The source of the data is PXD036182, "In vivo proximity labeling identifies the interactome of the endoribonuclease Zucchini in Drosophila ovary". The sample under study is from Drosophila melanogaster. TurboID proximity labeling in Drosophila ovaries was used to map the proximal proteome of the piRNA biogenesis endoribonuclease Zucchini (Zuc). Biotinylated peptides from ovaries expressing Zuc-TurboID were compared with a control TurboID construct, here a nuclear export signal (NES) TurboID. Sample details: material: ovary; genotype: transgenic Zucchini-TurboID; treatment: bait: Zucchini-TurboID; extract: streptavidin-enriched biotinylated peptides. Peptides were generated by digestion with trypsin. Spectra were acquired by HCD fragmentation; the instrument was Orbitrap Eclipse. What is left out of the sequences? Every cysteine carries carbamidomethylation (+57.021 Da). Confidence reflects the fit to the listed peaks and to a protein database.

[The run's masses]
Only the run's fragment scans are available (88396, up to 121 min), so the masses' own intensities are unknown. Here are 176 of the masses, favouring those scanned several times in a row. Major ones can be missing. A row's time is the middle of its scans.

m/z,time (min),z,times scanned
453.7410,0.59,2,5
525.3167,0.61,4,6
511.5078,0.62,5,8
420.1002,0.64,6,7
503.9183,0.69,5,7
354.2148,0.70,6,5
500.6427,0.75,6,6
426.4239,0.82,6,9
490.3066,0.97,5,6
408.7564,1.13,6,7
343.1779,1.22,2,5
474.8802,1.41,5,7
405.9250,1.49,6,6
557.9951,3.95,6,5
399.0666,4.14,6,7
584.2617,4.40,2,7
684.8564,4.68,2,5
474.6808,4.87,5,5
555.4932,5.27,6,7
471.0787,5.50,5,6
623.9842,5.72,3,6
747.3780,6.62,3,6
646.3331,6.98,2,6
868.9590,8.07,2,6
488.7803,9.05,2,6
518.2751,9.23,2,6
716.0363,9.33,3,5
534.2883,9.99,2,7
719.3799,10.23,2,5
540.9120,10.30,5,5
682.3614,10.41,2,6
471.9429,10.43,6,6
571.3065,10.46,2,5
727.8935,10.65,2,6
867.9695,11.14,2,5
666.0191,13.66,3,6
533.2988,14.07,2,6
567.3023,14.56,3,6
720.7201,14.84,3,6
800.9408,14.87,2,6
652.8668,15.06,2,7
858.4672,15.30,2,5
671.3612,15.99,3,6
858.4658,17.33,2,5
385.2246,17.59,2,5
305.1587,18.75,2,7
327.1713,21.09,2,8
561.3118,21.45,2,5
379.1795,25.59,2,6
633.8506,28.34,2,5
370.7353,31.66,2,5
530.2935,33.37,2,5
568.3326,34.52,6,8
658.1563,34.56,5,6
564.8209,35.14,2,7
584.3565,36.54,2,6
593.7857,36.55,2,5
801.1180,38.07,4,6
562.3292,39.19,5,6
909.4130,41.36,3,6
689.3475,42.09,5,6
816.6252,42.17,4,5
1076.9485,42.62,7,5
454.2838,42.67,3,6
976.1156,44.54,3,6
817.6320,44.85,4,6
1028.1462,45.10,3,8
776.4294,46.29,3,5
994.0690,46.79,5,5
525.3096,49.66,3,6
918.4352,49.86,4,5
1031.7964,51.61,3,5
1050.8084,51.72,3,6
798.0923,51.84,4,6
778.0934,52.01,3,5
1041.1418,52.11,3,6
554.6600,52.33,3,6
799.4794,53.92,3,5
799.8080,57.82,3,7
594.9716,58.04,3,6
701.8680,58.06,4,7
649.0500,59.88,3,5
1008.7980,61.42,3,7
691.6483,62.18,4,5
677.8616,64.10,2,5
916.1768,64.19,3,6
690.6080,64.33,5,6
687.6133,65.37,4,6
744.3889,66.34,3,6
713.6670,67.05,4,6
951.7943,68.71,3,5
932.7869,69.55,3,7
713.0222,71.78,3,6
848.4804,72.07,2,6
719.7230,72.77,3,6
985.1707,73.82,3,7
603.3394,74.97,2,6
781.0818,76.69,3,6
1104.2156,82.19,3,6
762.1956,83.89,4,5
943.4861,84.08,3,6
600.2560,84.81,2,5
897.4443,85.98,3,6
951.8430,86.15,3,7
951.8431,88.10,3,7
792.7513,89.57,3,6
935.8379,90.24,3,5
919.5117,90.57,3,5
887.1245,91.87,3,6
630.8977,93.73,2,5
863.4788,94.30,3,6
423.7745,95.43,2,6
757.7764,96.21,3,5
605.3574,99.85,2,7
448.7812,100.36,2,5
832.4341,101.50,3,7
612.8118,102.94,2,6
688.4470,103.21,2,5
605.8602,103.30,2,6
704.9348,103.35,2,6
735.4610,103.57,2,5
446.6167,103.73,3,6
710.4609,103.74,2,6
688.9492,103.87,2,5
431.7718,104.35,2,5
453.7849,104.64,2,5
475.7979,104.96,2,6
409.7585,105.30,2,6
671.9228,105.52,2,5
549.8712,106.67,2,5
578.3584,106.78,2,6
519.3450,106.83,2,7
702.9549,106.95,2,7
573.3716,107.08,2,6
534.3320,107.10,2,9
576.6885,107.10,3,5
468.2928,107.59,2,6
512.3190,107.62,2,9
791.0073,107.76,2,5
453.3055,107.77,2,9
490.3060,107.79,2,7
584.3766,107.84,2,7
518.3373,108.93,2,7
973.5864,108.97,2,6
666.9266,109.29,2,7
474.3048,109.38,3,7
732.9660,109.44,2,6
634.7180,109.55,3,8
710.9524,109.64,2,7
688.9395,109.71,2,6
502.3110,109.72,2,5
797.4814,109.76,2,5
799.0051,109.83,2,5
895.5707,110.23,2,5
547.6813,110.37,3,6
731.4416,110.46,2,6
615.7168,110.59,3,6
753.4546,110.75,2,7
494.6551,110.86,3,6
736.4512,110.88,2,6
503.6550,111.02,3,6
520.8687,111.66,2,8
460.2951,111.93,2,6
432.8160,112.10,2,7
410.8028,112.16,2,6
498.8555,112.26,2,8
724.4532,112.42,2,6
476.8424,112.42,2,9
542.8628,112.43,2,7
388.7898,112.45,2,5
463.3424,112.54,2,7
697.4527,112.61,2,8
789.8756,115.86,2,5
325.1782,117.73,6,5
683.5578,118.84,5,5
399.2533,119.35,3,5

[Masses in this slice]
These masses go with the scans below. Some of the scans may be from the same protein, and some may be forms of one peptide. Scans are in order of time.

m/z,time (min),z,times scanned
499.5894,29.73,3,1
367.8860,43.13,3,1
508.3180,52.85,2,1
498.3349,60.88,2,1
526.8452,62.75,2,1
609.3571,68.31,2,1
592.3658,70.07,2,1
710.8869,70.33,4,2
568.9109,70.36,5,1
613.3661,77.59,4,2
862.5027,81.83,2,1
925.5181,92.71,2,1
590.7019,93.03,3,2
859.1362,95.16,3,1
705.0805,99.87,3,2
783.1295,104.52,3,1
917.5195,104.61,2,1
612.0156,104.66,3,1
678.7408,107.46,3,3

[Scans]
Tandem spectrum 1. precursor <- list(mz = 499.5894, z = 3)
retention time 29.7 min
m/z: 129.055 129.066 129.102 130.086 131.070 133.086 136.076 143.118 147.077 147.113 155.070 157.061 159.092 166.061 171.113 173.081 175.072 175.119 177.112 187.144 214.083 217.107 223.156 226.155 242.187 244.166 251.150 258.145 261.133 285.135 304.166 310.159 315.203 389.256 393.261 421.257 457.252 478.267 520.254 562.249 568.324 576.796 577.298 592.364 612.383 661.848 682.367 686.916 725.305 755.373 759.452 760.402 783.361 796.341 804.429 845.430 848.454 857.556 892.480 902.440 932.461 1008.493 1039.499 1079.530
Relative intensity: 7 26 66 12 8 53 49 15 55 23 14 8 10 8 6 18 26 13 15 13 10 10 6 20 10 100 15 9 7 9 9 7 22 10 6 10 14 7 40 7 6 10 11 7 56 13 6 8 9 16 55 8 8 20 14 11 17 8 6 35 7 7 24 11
Match: SSGIIHFNYYAPK
Confidence in the match: almost certain
Source protein: RH19679p (COX7B, Q9VVG5)
Interpreted peaks: 244.166 y2; 129.102 y1-H2O; 147.077 a2; 136.076 imm(Y); 520.254 y8++; 902.440 y7; 175.072 b2; 1039.499 y8; 147.113 y1; 315.203 y3; 226.155 y2-H2O; 755.373 y6; 251.150 internal IH; 143.118 internal GI-CO; 661.848 y11++; 130.086 y1-NH3; 577.298 y9++ M+1; 214.083 b3-H2O; 576.796 y9++; 421.257 internal GIIH; 258.145 internal SGI; 285.135 internal HF; 157.061 b2-H2O; 478.267 y4; 171.113 internal GI; 223.156 internal IH-CO

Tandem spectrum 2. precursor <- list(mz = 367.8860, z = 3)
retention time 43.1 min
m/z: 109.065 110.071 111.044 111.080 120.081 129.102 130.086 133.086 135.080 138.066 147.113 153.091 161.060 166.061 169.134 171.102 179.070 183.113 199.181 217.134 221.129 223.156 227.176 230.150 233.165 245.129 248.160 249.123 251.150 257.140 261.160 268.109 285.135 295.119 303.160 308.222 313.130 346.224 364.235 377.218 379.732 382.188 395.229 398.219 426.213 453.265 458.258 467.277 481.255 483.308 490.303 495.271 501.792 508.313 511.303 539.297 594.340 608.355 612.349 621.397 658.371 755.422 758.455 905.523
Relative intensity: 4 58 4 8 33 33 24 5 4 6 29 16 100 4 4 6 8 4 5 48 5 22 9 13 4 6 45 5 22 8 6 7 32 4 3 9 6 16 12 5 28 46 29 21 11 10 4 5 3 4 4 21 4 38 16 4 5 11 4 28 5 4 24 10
Match: VPFHILFTK
Confidence in the match: almost certain
Source protein: Signal peptide peptidase (spp, A7KX19)
Interpreted peaks: 110.071 imm(H); 217.134 internal PF-CO; 382.188 internal PFH; 248.160 y2; 508.313 y4; 129.102 y1-H2O; 120.081 imm(F); 285.135 internal FH; 147.113 y1; 395.229 y3; 621.397 y5; 379.732 y6++; 130.086 y1-NH3; 758.455 y6; 223.156 internal HI-CO; 251.150 internal HI; 398.219 internal FHI; 495.271 internal PFHI; 511.303 internal FHIL; 230.150 y2-H2O; 364.235 internal HIL; 608.355 internal PFHIL; 453.265 y7++; 905.523 y7; 227.176 internal IL; 257.140 internal FH-CO; 245.129 internal PF; 261.160 internal LF; 594.340 b5; 249.123 internal FT; 199.181 internal IL-CO; 377.218 y3-H2O; 221.129 internal FT-CO; 490.303 y4-H2O; 233.165 internal LF-CO; 501.792 y8++; 755.422 internal PFHILF; 169.134 a2; 481.255 b4

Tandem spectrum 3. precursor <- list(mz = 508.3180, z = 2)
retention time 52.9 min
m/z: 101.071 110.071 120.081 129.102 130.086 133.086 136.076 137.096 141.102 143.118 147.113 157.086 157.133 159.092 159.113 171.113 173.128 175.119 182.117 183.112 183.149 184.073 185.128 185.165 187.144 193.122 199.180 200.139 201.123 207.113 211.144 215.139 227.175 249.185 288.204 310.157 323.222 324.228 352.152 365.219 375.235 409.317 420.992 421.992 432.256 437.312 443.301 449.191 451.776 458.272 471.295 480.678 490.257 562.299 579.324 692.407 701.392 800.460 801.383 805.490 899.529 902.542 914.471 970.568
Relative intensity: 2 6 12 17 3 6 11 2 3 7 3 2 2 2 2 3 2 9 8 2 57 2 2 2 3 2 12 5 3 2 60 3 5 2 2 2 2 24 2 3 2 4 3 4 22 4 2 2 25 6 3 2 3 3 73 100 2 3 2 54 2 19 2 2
Match: LPIIFGSIR
Confidence in the match: almost certain
Source protein: Signal peptide peptidase (spp, A7KX19)
Interpreted peaks: 692.407 y6; 579.324 y5; 211.144 b2; 183.149 a2; 805.490 y7; 451.776 y8++; 324.228 b3; 432.256 y4; 902.542 y8; 120.081 imm(F); 199.180 internal II-CO; 175.119 y1; 227.175 internal II; 409.317 a4; 437.312 b4; 562.299 y5-NH3; 471.295 internal PIIF; 201.123 internal SI; 375.235 y3; 173.128 internal SI-CO; 183.112 internal SI-H2O; 288.204 y2

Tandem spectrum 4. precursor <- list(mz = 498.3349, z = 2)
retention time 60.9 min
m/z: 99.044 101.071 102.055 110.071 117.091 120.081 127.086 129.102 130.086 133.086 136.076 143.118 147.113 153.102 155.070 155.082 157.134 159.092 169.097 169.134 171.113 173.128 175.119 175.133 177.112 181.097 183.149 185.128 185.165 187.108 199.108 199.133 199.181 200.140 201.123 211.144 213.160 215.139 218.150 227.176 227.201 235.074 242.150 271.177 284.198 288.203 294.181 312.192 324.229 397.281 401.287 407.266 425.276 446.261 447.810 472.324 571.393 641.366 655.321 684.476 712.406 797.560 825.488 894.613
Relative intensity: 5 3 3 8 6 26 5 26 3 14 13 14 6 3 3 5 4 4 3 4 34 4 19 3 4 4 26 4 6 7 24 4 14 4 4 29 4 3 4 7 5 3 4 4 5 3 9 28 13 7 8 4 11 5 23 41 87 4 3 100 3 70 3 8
Match: TPLLVALIR
Confidence in the match: almost certain
Source protein: Signal peptide peptidase (spp, A7KX19)
Interpreted peaks: 684.476 y6; 571.393 y5; 797.560 y7; 472.324 y4; 171.113 a2; 211.144 internal PL; 312.192 b3; 183.149 internal PL-CO; 199.108 b2; 447.810 y8++; 175.119 y1; 199.181 internal LL-CO; 324.229 internal PLL; 425.276 b4; 294.181 b3-H2O; 401.287 y3; 894.613 y8; 227.176 internal LL; 397.281 a4; 185.165 internal LV-CO; 284.198 a3; 181.097 b2-H2O; 157.134 internal AL-CO; 271.177 y2-NH3; 185.128 internal AL; 407.266 b4-H2O; 213.160 internal LV; 288.203 y2

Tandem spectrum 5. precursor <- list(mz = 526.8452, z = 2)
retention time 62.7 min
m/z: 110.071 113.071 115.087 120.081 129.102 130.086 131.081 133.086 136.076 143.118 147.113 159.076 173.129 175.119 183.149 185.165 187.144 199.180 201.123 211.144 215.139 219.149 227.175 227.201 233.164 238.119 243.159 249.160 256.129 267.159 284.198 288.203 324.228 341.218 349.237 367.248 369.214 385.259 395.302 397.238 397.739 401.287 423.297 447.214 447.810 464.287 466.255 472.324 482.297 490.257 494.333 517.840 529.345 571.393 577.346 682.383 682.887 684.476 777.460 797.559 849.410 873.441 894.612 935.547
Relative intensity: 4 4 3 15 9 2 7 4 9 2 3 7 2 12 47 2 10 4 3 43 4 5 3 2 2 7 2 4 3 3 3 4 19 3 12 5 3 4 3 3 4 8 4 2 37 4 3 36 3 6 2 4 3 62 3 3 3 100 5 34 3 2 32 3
Compared with scan 4, this peptide measures about 57.02 Da heavier. Recurring here: that scan's y2, y3, y4, y5, y6, y7, y8 and y8++. Moved by the same mass: scan 4's b2 to 256.129 (b3 here), b3 to 369.214 (b4 here), b4 to 482.297 (b5 here).
Match: GTPLLVALIR
Confidence in the match: almost certain
Source protein: Signal peptide peptidase (spp, A7KX19)
Interpreted peaks: 684.476 y6; 571.393 y5; 183.149 internal PL-CO; 211.144 internal PL; 447.810 y8++; 472.324 y4; 797.559 y7; 894.612 y8; 324.228 internal PLL; 175.119 y1; 401.287 y3; 238.119 b3-H2O; 131.081 a2; 159.076 b2; 288.203 y2; 423.297 internal PLLV; 517.840 prec-H2O++; 464.287 b5-H2O; 199.180 internal LL-CO; 256.129 b3; 341.218 a4; 369.214 b4; 227.175 internal LL; 482.297 b5; 284.198 internal LVA; 494.333 internal PLLVA

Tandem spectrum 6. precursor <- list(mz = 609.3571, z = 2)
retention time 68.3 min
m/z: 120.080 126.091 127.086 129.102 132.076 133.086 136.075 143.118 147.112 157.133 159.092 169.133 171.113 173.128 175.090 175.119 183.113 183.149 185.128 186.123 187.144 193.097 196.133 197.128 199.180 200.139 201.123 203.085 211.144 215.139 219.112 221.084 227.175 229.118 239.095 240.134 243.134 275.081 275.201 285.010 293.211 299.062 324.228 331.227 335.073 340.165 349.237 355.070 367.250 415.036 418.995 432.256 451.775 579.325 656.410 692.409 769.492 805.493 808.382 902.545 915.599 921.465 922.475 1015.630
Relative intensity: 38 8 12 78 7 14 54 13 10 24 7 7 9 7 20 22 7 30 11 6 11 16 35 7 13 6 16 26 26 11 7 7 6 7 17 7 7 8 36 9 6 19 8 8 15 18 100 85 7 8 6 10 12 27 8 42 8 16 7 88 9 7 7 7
Against scan 3, the neutral mass is about 202.08 Da heavier. The peaks in common include that scan's y1, y4, y5, y6, y7, y8 and y8++.
Match: AMLPIIFGSIR
Confidence in the match: almost certain
Source protein: Signal peptide peptidase (spp, A7KX19)
Interpreted peaks: 902.545 y8; 692.409 y6; 120.080 imm(F); 579.325 y5; 203.085 b2; 175.119 y1; 175.090 a2; 805.493 y7; 451.775 y8++; 432.256 y4; 324.228 internal LPI; 1015.630 y9

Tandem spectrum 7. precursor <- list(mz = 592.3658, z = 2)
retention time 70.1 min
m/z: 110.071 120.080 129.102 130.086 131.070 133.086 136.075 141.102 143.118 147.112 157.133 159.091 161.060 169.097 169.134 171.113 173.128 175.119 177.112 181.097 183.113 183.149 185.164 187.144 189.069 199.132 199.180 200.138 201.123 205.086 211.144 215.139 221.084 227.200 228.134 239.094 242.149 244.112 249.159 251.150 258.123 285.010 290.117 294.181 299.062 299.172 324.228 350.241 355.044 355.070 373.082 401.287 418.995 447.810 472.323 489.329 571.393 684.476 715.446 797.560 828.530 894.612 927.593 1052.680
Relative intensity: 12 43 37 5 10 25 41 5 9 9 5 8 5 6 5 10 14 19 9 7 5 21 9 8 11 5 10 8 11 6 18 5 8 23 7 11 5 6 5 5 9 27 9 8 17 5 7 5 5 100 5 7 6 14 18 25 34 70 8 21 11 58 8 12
Compared with scan 5, the neutral mass is about 131.04 Da heavier. Shared peaks include that scan's y1, y3, y4, y5, y6, y7, y8 and y8++. Shifted by that mass: that scan's b2 to 290.117 (b3 here).
Match: MGTPLLVALIR
Confidence in the match: almost certain
Source protein: Signal peptide peptidase (spp, A7KX19)
Interpreted peaks: 684.476 y6; 894.612 y8; 571.393 y5; 489.329 y9-H2O++; 797.560 y7; 175.119 y1; 472.323 y4; 447.810 y8++; 1052.680 y10; 189.069 b2; 290.117 b3; 324.228 internal PLL; 401.287 y3

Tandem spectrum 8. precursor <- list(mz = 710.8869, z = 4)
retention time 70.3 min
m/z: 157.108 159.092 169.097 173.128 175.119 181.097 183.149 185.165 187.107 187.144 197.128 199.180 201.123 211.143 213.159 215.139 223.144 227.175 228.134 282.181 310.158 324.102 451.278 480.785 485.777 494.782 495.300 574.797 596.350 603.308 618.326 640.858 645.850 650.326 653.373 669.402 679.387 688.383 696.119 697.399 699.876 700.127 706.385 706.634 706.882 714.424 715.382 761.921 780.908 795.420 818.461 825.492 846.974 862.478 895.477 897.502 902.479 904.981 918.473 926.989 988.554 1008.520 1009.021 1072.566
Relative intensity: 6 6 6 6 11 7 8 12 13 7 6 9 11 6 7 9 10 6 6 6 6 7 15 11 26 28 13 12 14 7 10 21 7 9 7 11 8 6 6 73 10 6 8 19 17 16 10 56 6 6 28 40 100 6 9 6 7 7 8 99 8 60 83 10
Match: RPLQTTKYCGLELFTLLRTWSTR
Confidence in the match: almost certain
Source protein: FI17817p1 (Tango5, Q9W2S1)
Interpreted peaks: 846.974 y14++; 926.989 y15++; 1009.021 y16++ M+1; 697.399 b6; 1008.520 y16++; 761.921 y12++; 825.492 b7; 494.782 b8++; 818.461 y13++; 485.777 b8-H2O++; 640.858 y10++; 706.634 prec-NH3++++; 706.882 prec-NH3++++ M+1; 596.350 b5; 495.300 b4; 574.797 b9++; 175.119 y1; 669.402 a6; 715.382 y17+++; 1072.566 y17++; 618.326 y15+++; 895.477 y22+++; 215.139 internal TL; 199.180 internal LL-CO; 650.326 y5; 183.149 internal PL-CO; 679.387 b6-H2O; 706.385 prec-H2O++++; 918.473 y15-NH3++; 988.554 b8; 902.479 y7-NH3; 324.102 internal YC; 603.308 b10++; 187.144 internal TL-CO; 159.092 imm(W); 211.143 internal PL; 780.908 b13++; 227.175 internal LL; 157.108 y1-H2O; 197.128 internal TL-H2O

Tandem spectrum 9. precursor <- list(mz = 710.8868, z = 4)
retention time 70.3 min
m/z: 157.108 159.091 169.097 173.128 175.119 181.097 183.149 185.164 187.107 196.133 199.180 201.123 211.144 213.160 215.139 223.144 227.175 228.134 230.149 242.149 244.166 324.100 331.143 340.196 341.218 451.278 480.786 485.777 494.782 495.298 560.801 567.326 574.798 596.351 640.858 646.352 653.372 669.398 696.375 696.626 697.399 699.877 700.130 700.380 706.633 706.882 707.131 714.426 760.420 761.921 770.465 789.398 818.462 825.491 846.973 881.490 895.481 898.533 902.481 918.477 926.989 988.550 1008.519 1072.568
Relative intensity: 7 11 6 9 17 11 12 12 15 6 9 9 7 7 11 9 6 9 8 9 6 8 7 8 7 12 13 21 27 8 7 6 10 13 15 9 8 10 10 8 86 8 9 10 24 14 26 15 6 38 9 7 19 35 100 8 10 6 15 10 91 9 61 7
Same precursor as scan 8 and at about the same time. The peaks in common include scan 8's y10++, y12++, y13++, y14++, y15++, y16++, y17++ and y22+++.
Match: RPLQTTKYCGLELFTLLRTWSTR
Confidence in the match: almost certain
Source protein: FI17817p1 (Tango5, Q9W2S1)
Interpreted peaks: 846.973 y14++; 926.989 y15++; 697.399 b6; 1008.519 y16++; 761.921 y12++; 825.491 b7; 494.782 b8++; 707.131 prec-NH3++++ M+2; 706.633 prec-NH3++++; 485.777 b8-H2O++; 818.462 y13++; 175.119 y1; 640.858 y10++; 902.481 y7-NH3; 706.882 prec-NH3++++ M+1; 596.351 b5; 183.149 internal PL-CO; 215.139 internal TL; 159.091 imm(W); 574.798 b9++; 918.477 y15-NH3++; 669.398 a6; 895.481 y22+++; 988.550 b8; 242.149 internal LQ; 199.180 internal LL-CO; 495.298 b4; 340.196 b6-H2O++; 230.149 internal TK; 324.100 internal YC; 211.144 internal PL; 1072.568 y17++; 789.398 y6-NH3; 157.108 y1-H2O; 331.143 internal CGL; 227.175 internal LL; 567.326 y9++

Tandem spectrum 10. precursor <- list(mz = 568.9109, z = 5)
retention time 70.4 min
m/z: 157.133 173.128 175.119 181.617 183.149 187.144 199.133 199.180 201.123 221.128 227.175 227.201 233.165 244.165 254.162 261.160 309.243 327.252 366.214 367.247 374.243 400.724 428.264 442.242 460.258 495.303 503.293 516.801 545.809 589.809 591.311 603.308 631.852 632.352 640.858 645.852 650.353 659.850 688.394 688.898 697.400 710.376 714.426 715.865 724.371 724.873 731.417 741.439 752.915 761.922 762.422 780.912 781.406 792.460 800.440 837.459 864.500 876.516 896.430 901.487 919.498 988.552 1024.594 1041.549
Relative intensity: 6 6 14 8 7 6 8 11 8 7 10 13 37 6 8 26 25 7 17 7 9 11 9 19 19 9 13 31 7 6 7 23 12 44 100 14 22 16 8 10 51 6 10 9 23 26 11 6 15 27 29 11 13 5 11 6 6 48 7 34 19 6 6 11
Same neutral mass as scan 9, at another charge and at about the same time. Recurring here: that scan's b4, b6, b8, y1, y10++ and y12++.
Match: RPLQTTKYCGLELFTLLRTWSTR
Confidence in the match: almost certain
Source protein: FI17817p1 (Tango5, Q9W2S1)
Interpreted peaks: 640.858 y10++; 697.400 b6; 233.165 internal LF-CO; 516.801 y8++; 762.422 y12++ M+1; 761.922 y12++; 724.873 b12++ M+1; 261.160 internal LF; 603.308 b10++; 724.371 b12++; 460.258 y7++; 659.850 b11++; 752.915 y12-H2O++; 175.119 y1; 631.852 y10-H2O++; 199.180 internal LL-CO; 780.912 b13++; 227.175 internal LL; 688.898 y11-H2O++ M+1; 495.303 b4; 254.162 b2; 688.394 y11-H2O++; 367.247 b3; 988.552 b8

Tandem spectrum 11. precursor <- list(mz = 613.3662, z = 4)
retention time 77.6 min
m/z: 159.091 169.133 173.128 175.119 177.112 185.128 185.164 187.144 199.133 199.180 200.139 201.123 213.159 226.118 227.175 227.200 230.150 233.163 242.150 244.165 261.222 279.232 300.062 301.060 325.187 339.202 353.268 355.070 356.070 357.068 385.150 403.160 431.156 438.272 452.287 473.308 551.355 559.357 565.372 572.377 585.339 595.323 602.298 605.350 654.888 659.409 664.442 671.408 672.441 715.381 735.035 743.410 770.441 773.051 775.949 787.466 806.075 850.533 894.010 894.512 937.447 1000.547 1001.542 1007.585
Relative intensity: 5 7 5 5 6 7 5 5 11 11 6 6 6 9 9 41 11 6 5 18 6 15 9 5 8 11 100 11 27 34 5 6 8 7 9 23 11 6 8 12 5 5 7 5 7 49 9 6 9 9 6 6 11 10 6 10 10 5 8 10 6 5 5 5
Match: VPQLIITAICKALEIQSVTKPK
Confidence in the match: almost certain
Source protein: Probable Rho GTPase-activating protein CG5521 (CG5521, Q9VB98)
Interpreted peaks: 659.409 y6; 473.308 y4; 244.165 y2; 572.377 y5; 551.355 b5; 770.441 y7-NH3; 339.202 internal PQL; 894.512 y16++ M+1; 787.466 y7; 452.287 internal PQLI; 664.442 b6; 894.010 y16++; 325.187 b3; 565.372 internal PQLII; 169.133 a2; 438.272 b4; 654.888 b12++; 775.949 b14++; 671.408 y12++

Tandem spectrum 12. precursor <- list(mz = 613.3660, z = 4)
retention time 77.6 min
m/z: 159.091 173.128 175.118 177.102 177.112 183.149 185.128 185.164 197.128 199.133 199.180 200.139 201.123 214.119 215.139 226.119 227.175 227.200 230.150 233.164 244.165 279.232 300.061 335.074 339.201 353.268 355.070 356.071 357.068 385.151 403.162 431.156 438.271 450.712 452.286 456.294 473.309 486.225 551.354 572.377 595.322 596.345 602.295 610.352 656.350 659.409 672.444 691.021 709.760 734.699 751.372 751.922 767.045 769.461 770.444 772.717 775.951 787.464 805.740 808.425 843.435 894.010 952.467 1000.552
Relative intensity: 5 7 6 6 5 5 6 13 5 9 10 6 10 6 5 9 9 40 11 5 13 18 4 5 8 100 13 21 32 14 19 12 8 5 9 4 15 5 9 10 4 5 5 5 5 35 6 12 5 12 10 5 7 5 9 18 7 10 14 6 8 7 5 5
The same precursor as scan 11 and at about the same time. Shared peaks include that scan's b5, b14++, y2, y4, y5, y6, y7 and y16++.
Match: VPQLIITAICKALEIQSVTKPK
Confidence in the match: highly likely
Source protein: Probable Rho GTPase-activating protein CG5521 (CG5521, Q9VB98)
Interpreted peaks: 659.409 y6; 473.309 y4; 244.165 y2; 572.377 y5; 787.464 y7; 551.354 b5; 770.444 y7-NH3; 438.271 b4; 775.951 b14++; 894.010 y16++; 197.128 b2; 769.461 y7-H2O; 596.345 y16+++

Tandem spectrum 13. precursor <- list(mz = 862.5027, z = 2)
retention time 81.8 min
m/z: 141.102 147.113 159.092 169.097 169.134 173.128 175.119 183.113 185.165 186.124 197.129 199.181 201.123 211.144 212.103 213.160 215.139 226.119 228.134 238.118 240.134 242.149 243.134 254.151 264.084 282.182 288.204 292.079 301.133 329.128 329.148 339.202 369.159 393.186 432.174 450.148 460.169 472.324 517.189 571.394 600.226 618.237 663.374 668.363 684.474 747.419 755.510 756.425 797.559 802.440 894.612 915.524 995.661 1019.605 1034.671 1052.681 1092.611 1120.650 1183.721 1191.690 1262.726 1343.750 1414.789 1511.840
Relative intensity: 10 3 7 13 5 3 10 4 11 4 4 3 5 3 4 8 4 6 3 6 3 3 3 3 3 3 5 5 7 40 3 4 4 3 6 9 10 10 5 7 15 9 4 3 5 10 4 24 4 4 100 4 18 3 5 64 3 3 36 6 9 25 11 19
Against scan 7, the neutral mass is about 540.27 Da heavier. Shared peaks include that scan's y1, y4, y5, y6, y7, y8 and y10.
Match: LVPACMGTPLLVALIR
Confidence in the match: almost certain
Source protein: Signal peptide peptidase (spp, A7KX19)
Interpreted peaks: 894.612 y8; 1052.681 y10; 329.128 internal PAC; 1183.721 y11; 1343.750 y12; 756.425 y14++; 1511.840 y14; 995.661 y9; 169.097 internal PA; 1414.789 y13; 185.165 a2; 460.169 internal PACM; 141.102 internal PA-CO; 472.324 y4; 747.419 y14-H2O++; 175.119 y1; 618.237 internal PACMGT; 450.148 internal CMGT; 213.160 b2; 571.394 y5; 292.079 internal CM; 684.474 y6; 169.134 internal VP-CO; 288.204 y2; 1034.671 y10-H2O; 517.189 internal PACMG; 797.559 y7; 197.129 internal VP; 663.374 y12-H2O++; 211.144 internal PL; 264.084 internal CM-CO

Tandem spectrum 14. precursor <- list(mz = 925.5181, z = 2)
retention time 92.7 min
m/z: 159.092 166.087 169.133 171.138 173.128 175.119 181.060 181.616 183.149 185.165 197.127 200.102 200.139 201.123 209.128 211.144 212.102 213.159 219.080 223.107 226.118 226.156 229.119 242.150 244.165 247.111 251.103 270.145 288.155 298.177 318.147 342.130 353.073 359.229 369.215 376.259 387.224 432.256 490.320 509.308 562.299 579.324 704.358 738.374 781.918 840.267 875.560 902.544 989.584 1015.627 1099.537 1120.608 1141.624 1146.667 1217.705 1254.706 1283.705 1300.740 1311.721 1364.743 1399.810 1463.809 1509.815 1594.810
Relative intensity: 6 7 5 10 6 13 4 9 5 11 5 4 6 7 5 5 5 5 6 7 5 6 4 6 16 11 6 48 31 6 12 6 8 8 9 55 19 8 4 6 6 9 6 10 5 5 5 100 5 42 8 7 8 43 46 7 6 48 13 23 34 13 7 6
Relative to scan 6, the neutral mass is about 632.32 Da heavier. Recurring here: scan 6's y1, y4, y5, y8 and y9.
Match: SSLVVM(+15.99)AMLPIIFGSIR
Confidence in the match: almost certain
Source protein: Signal peptide peptidase (spp, A7KX19)
Interpreted peaks: 902.544 y8; 270.145 b3-H2O; 1300.740 y12-CH4SO; 1217.705 y11; 1146.667 y10; 1015.627 y9; 1399.810 y13-CH4SO; 288.155 b3; 1364.743 y12; 387.224 b4; 175.119 y1; 1463.809 y13; 318.147 internal VM(+15.99)A; 247.111 internal VM(+15.99); 185.165 internal LV-CO; 579.324 y5; 369.215 b4-H2O; 359.229 a4; 432.256 y4; 201.123 internal SL; 562.299 y5-NH3; 704.358 b7; 219.080 internal M(+15.99)A; 173.128 internal SL-CO; 211.144 internal LP; 183.149 internal LP-CO; 213.159 internal LV

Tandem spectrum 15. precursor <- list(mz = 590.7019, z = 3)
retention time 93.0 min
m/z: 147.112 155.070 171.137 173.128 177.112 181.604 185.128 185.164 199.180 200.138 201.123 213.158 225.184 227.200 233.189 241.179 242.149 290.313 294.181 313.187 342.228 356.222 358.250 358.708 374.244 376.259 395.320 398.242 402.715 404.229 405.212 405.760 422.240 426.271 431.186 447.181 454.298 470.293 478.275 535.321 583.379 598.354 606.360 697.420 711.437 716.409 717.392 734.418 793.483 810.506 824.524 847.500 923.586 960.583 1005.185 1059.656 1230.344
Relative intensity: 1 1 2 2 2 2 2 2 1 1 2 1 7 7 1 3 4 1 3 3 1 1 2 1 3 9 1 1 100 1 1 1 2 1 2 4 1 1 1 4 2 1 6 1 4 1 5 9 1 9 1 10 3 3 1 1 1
Match: IKEVLQVLLQALQFK
Confidence in the match: almost certain
Source protein: Probable Rho GTPase-activating protein CG5521 (CG5521, Q9VB98)
Interpreted peaks: 847.500 y7; 810.506 b7; 734.418 y6; 606.360 y5; 717.392 y6-NH3; 535.321 y4; 711.437 b6; 960.583 y8; 313.187 internal LQA; 294.181 y2; 923.586 b8; 583.379 b5; 177.112 b3-H2O++; 422.240 y3; 356.222 b6++; 793.483 b7-NH3; 470.293 b4; 405.212 y3-NH3; 454.298 internal LQVL; 1059.656 y9; 147.112 y1; 404.229 y3-H2O; 426.271 internal LLQA; 405.760 b7++

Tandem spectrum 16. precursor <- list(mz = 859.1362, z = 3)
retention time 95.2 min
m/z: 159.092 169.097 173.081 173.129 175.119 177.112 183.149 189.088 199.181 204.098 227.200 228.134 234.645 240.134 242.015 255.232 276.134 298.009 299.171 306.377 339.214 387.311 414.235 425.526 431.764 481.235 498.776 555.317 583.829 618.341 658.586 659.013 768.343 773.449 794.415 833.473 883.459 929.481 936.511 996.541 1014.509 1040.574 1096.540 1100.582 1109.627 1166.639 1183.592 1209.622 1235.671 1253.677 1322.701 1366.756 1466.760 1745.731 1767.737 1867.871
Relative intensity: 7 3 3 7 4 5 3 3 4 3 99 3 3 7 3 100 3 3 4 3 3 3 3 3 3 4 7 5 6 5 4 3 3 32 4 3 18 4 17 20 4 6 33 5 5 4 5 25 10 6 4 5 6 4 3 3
Match: STPRAEVAALLGSLLCYPSSLLTR
Confidence in the match: highly likely
Source protein: Probable Rho GTPase-activating protein CG5521 (CG5521, Q9VB98)
Interpreted peaks: 1096.540 y9; 773.449 y7; 1209.622 y10; 996.541 b10; 883.459 b9; 936.511 y8; 1235.671 b13-H2O; 498.776 b10++; 583.829 b12++; 1466.760 y13; 1253.677 b13; 618.341 b13-H2O++; 1109.627 b11; 555.317 b11++; 1366.756 b14; 175.119 y1; 1166.639 b12; 1322.701 y11; 794.415 b8-H2O; 189.088 b2

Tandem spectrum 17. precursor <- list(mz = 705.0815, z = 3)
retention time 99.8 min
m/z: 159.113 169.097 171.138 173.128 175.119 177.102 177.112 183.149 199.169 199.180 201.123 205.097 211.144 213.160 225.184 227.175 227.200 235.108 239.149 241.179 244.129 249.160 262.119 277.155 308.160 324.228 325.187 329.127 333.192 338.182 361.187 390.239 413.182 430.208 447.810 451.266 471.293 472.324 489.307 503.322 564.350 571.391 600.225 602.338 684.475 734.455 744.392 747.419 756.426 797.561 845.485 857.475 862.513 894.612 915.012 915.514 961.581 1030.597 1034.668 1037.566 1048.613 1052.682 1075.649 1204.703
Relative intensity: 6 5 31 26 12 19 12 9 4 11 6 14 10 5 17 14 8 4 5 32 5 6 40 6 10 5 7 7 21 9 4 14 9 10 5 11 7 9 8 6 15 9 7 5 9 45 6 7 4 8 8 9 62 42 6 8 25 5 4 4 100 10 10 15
Compared with scan 13, the neutral mass is about 389.23 Da heavier. The peaks in common include scan 13's y1, y4, y5, y6, y7, y8, y10 and y14++.
Match: LLYLVPACMGTPLLVALIR
Confidence in the match: almost certain
Source protein: Signal peptide peptidase (spp, A7KX19)
Interpreted peaks: 894.612 y8; 227.175 b2; 390.239 b3; 175.119 y1; 199.180 a2; 1052.682 y10; 571.391 y5; 472.324 y4; 684.475 y6; 489.307 internal LYLV; 797.561 y7; 747.419 y14-H2O++; 329.127 internal PAC; 503.322 b4; 447.810 y8++; 324.228 internal PLL; 1034.668 y10-H2O; 756.426 y14++

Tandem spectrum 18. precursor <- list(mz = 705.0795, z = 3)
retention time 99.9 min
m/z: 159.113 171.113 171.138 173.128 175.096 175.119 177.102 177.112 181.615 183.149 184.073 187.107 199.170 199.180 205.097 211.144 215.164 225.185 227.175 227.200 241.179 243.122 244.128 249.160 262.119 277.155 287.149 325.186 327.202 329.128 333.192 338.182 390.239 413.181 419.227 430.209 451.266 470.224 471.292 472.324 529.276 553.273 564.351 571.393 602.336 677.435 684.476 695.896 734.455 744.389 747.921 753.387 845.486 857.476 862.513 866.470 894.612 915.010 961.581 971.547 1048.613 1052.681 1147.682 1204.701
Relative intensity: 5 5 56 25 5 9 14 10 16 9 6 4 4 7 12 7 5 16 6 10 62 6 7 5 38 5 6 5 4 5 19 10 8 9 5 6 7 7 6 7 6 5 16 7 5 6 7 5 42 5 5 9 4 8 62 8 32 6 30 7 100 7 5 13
Same precursor as scan 17 and at about the same time. Recurring here: scan 17's b2, b3, y1, y4, y5, y6, y8 and y10.
Match: LLYLVPACMGTPLLVALIR
Confidence in the match: highly likely
Source protein: Signal peptide peptidase (spp, A7KX19)
Interpreted peaks: 894.612 y8; 175.119 y1; 390.239 b3; 1052.681 y10; 199.180 a2; 684.476 y6; 472.324 y4; 571.393 y5; 227.175 b2

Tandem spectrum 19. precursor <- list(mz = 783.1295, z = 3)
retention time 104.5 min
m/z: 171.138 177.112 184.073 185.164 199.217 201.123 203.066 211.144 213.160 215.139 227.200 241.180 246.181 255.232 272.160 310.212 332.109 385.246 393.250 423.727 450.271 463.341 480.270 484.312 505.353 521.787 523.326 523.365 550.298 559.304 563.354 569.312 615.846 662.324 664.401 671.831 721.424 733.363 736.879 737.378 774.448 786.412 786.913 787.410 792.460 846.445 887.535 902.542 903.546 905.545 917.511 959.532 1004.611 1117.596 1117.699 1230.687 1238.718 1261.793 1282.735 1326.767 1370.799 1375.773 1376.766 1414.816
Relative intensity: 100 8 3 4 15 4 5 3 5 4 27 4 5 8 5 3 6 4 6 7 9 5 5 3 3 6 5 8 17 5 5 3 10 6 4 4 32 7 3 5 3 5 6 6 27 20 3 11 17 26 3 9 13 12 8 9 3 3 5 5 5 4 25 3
Match: NAKYNAALITGILVLAGTIGFVK
Confidence in the match: almost certain
Source protein: RH19679p (COX7B, Q9VVG5)
Interpreted peaks: 721.424 y7; 792.460 y8; 905.545 y9; 846.445 b8; 550.298 b11-H2O++; 1004.611 y10; 1117.596 b11; 615.846 b12++; 1230.687 b12; 450.271 y4; 959.532 b9; 1117.699 y11; 733.363 b7; 423.727 b8++; 393.250 y3; 662.324 b6; 521.787 b10-H2O++; 480.270 b9++; 559.304 b11++; 246.181 y2; 213.160 internal LV; 563.354 y5; 272.160 internal ITG; 385.246 internal LITG; 215.139 internal IT; 664.401 y6; 185.164 internal LV-CO; 887.535 y9-H2O; 774.448 y8-H2O

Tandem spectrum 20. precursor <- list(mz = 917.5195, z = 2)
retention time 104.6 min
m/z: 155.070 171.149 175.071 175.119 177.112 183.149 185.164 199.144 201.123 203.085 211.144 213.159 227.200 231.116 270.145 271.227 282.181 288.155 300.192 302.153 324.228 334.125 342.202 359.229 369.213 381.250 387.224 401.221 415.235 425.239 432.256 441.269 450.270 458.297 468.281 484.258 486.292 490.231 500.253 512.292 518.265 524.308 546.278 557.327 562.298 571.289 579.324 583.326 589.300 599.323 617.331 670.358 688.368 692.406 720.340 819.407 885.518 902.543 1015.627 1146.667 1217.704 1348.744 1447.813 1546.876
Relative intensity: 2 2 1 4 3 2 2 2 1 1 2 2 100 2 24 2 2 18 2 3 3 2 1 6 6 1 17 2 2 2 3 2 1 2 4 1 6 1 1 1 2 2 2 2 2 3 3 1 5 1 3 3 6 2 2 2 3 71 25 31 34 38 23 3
Relative to scan 14, this peptide measures about 16.00 Da lighter. Recurring here: scan 14's b4, y1, y4, y5, y8, y9, y10 and y11. Shifted by that mass: that scan's b7 to 688.368, y12 to 1348.744, y13 to 1447.813.
Match: SSLVVMAMLPIIFGSIR
Confidence in the match: almost certain
Source protein: Signal peptide peptidase (spp, A7KX19)
Interpreted peaks: 902.543 y8; 1348.744 y12; 1217.704 y11; 1146.667 y10; 1015.627 y9; 270.145 b3-H2O; 1447.813 y13; 288.155 b3; 387.224 b4; 486.292 b5; 688.368 b7; 359.229 a4; 369.213 b4-H2O; 468.281 b5-H2O; 175.119 y1; 670.358 b7-H2O; 885.518 y8-NH3; 579.324 y5; 1546.876 y14; 324.228 internal LPI; 432.256 y4; 302.153 internal VMA; 617.331 b6; 213.159 internal LV; 692.406 y6; 211.144 internal LP; 458.297 a5; 819.407 b8; 199.144 internal VV; 231.116 internal VM; 185.164 internal LV-CO; 183.149 internal LP-CO; 334.125 internal MAM; 282.181 internal SLV-H2O; 401.221 internal VVMA; 171.149 internal VV-CO; 300.192 internal SLV; 562.298 y5-NH3; 203.085 internal MA; 599.323 b6-H2O; 201.123 internal SL; 175.071 b2

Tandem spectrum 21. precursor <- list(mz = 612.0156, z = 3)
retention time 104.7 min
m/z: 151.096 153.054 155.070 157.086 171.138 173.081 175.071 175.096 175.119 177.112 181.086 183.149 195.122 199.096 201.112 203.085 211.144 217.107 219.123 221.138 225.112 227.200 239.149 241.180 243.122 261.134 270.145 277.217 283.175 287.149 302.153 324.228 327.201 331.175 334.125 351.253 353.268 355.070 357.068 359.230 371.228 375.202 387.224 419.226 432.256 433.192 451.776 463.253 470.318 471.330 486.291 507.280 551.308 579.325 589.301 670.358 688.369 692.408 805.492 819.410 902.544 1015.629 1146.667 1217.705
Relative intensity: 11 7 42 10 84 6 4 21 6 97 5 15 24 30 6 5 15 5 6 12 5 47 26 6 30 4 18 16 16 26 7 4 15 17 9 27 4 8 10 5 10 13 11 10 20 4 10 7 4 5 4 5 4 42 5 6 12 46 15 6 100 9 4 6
The same neutral mass as scan 20, at another charge and at about the same time. The peaks in common include that scan's y1, y4, y5, y6, y8, y9, y10 and y11.
Match: SSLVVMAMLPIIFGSIR
Confidence in the match: almost certain
Source protein: Signal peptide peptidase (spp, A7KX19)
Interpreted peaks: 902.544 y8; 692.408 y6; 579.325 y5; 432.256 y4; 270.145 b3-H2O; 805.492 y7; 688.369 b7; 387.224 b4; 451.776 y8++; 334.125 internal MAM; 1015.629 y9; 302.153 internal VMA; 1217.705 y11; 670.358 b7-H2O; 819.410 b8; 175.119 y1; 359.230 a4; 1146.667 y10; 324.228 internal LPI; 486.291 b5; 433.192 internal VMAM; 175.071 b2

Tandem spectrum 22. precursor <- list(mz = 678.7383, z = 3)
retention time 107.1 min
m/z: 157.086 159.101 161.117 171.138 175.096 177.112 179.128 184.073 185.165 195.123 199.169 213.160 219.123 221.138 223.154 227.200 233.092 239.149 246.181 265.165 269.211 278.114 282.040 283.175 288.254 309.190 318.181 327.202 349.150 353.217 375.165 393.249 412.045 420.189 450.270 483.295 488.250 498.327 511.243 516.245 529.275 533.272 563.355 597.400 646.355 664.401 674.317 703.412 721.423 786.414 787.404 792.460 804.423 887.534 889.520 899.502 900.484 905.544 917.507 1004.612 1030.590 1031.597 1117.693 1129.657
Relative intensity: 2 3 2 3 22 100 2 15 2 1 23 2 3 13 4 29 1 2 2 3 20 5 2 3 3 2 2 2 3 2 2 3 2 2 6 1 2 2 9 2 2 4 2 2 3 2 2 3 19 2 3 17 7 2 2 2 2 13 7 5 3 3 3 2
Compared with scan 19, this peptide measures about 313.17 Da lighter. Recurring here: that scan's y4, y5, y6, y7, y8, y9, y10 and y11. Moved by the same mass: that scan's b6 to 349.150 (b3 here), b7 to 420.189 (b4 here), b8 to 533.272 (b5 here), b9 to 646.355 (b6 here), b11 to 804.423 (b8 here).
Match: YNAALITGILVLAGTIGFVK
Confidence in the match: almost certain
Source protein: RH19679p (COX7B, Q9VVG5)
Interpreted peaks: 721.423 y7; 792.460 y8; 905.544 y9; 917.507 b9; 804.423 b8; 450.270 y4; 1004.612 y10; 278.114 b2; 533.272 b5; 646.355 b6; 349.150 b3; 1117.693 y11; 1031.597 b10 M+1; 787.404 b8-NH3; 1030.590 b10; 393.249 y3; 703.412 y7-H2O; 900.484 b9-NH3; 786.414 b8-H2O; 1129.657 b11; 246.181 y2; 563.355 y5; 664.401 y6; 887.534 y9-H2O; 516.245 b5-NH3; 318.181 internal IGF; 899.502 b9-H2O; 420.189 b4

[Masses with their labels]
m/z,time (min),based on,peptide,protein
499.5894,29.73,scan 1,SSGIIHFNYYAPK,COX7B
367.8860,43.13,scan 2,VPFHILFTK,spp
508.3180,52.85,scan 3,LPIIFGSIR,spp
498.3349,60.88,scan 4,TPLLVALIR,spp
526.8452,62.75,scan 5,GTPLLVALIR,spp
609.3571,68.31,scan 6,AMLPIIFGSIR,spp
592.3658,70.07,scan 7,MGTPLLVALIR,spp
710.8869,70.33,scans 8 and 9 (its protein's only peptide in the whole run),RPLQTTKYCGLELFTLLRTWSTR,Tango5 (rests on one peptide)
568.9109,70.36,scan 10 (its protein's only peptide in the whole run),RPLQTTKYCGLELFTLLRTWSTR,Tango5 (rests on one peptide)
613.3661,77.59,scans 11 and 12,VPQLIITAICKALEIQSVTKPK,CG5521
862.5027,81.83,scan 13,LVPACMGTPLLVALIR,spp
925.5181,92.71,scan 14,SSLVVM(+15.99)AMLPIIFGSIR,spp
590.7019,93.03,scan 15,IKEVLQVLLQALQFK,CG5521
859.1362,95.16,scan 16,STPRAEVAALLGSLLCYPSSLLTR,CG5521
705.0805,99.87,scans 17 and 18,LLYLVPACMGTPLLVALIR,spp
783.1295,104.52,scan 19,NAKYNAALITGILVLAGTIGFVK,COX7B
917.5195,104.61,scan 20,SSLVVMAMLPIIFGSIR,spp
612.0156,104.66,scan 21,SSLVVMAMLPIIFGSIR,spp
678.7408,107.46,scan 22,YNAALITGILVLAGTIGFVK,COX7B

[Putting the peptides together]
- Scans 1, 19 and 22: 3 peptides of RH19679p (COX7B, Q9VVG5). These scans cover residues 52-87 of its 90 residues.
- Scans 2, 3, 4, 5, 6, 7, 13, 14, 17, 18, 20 and 21: 9 peptides of Signal peptide peptidase (spp, A7KX19). These scans cover residues 45-61, 145-153 and 328-346 of its 389 residues.
- Scans 11, 12, 15 and 16: 3 peptides of Probable Rho GTPase-activating protein CG5521 (CG5521, Q9VB98). These scans cover residues 1022-1045, 1136-1150 and 1178-1199 of its 1958 residues.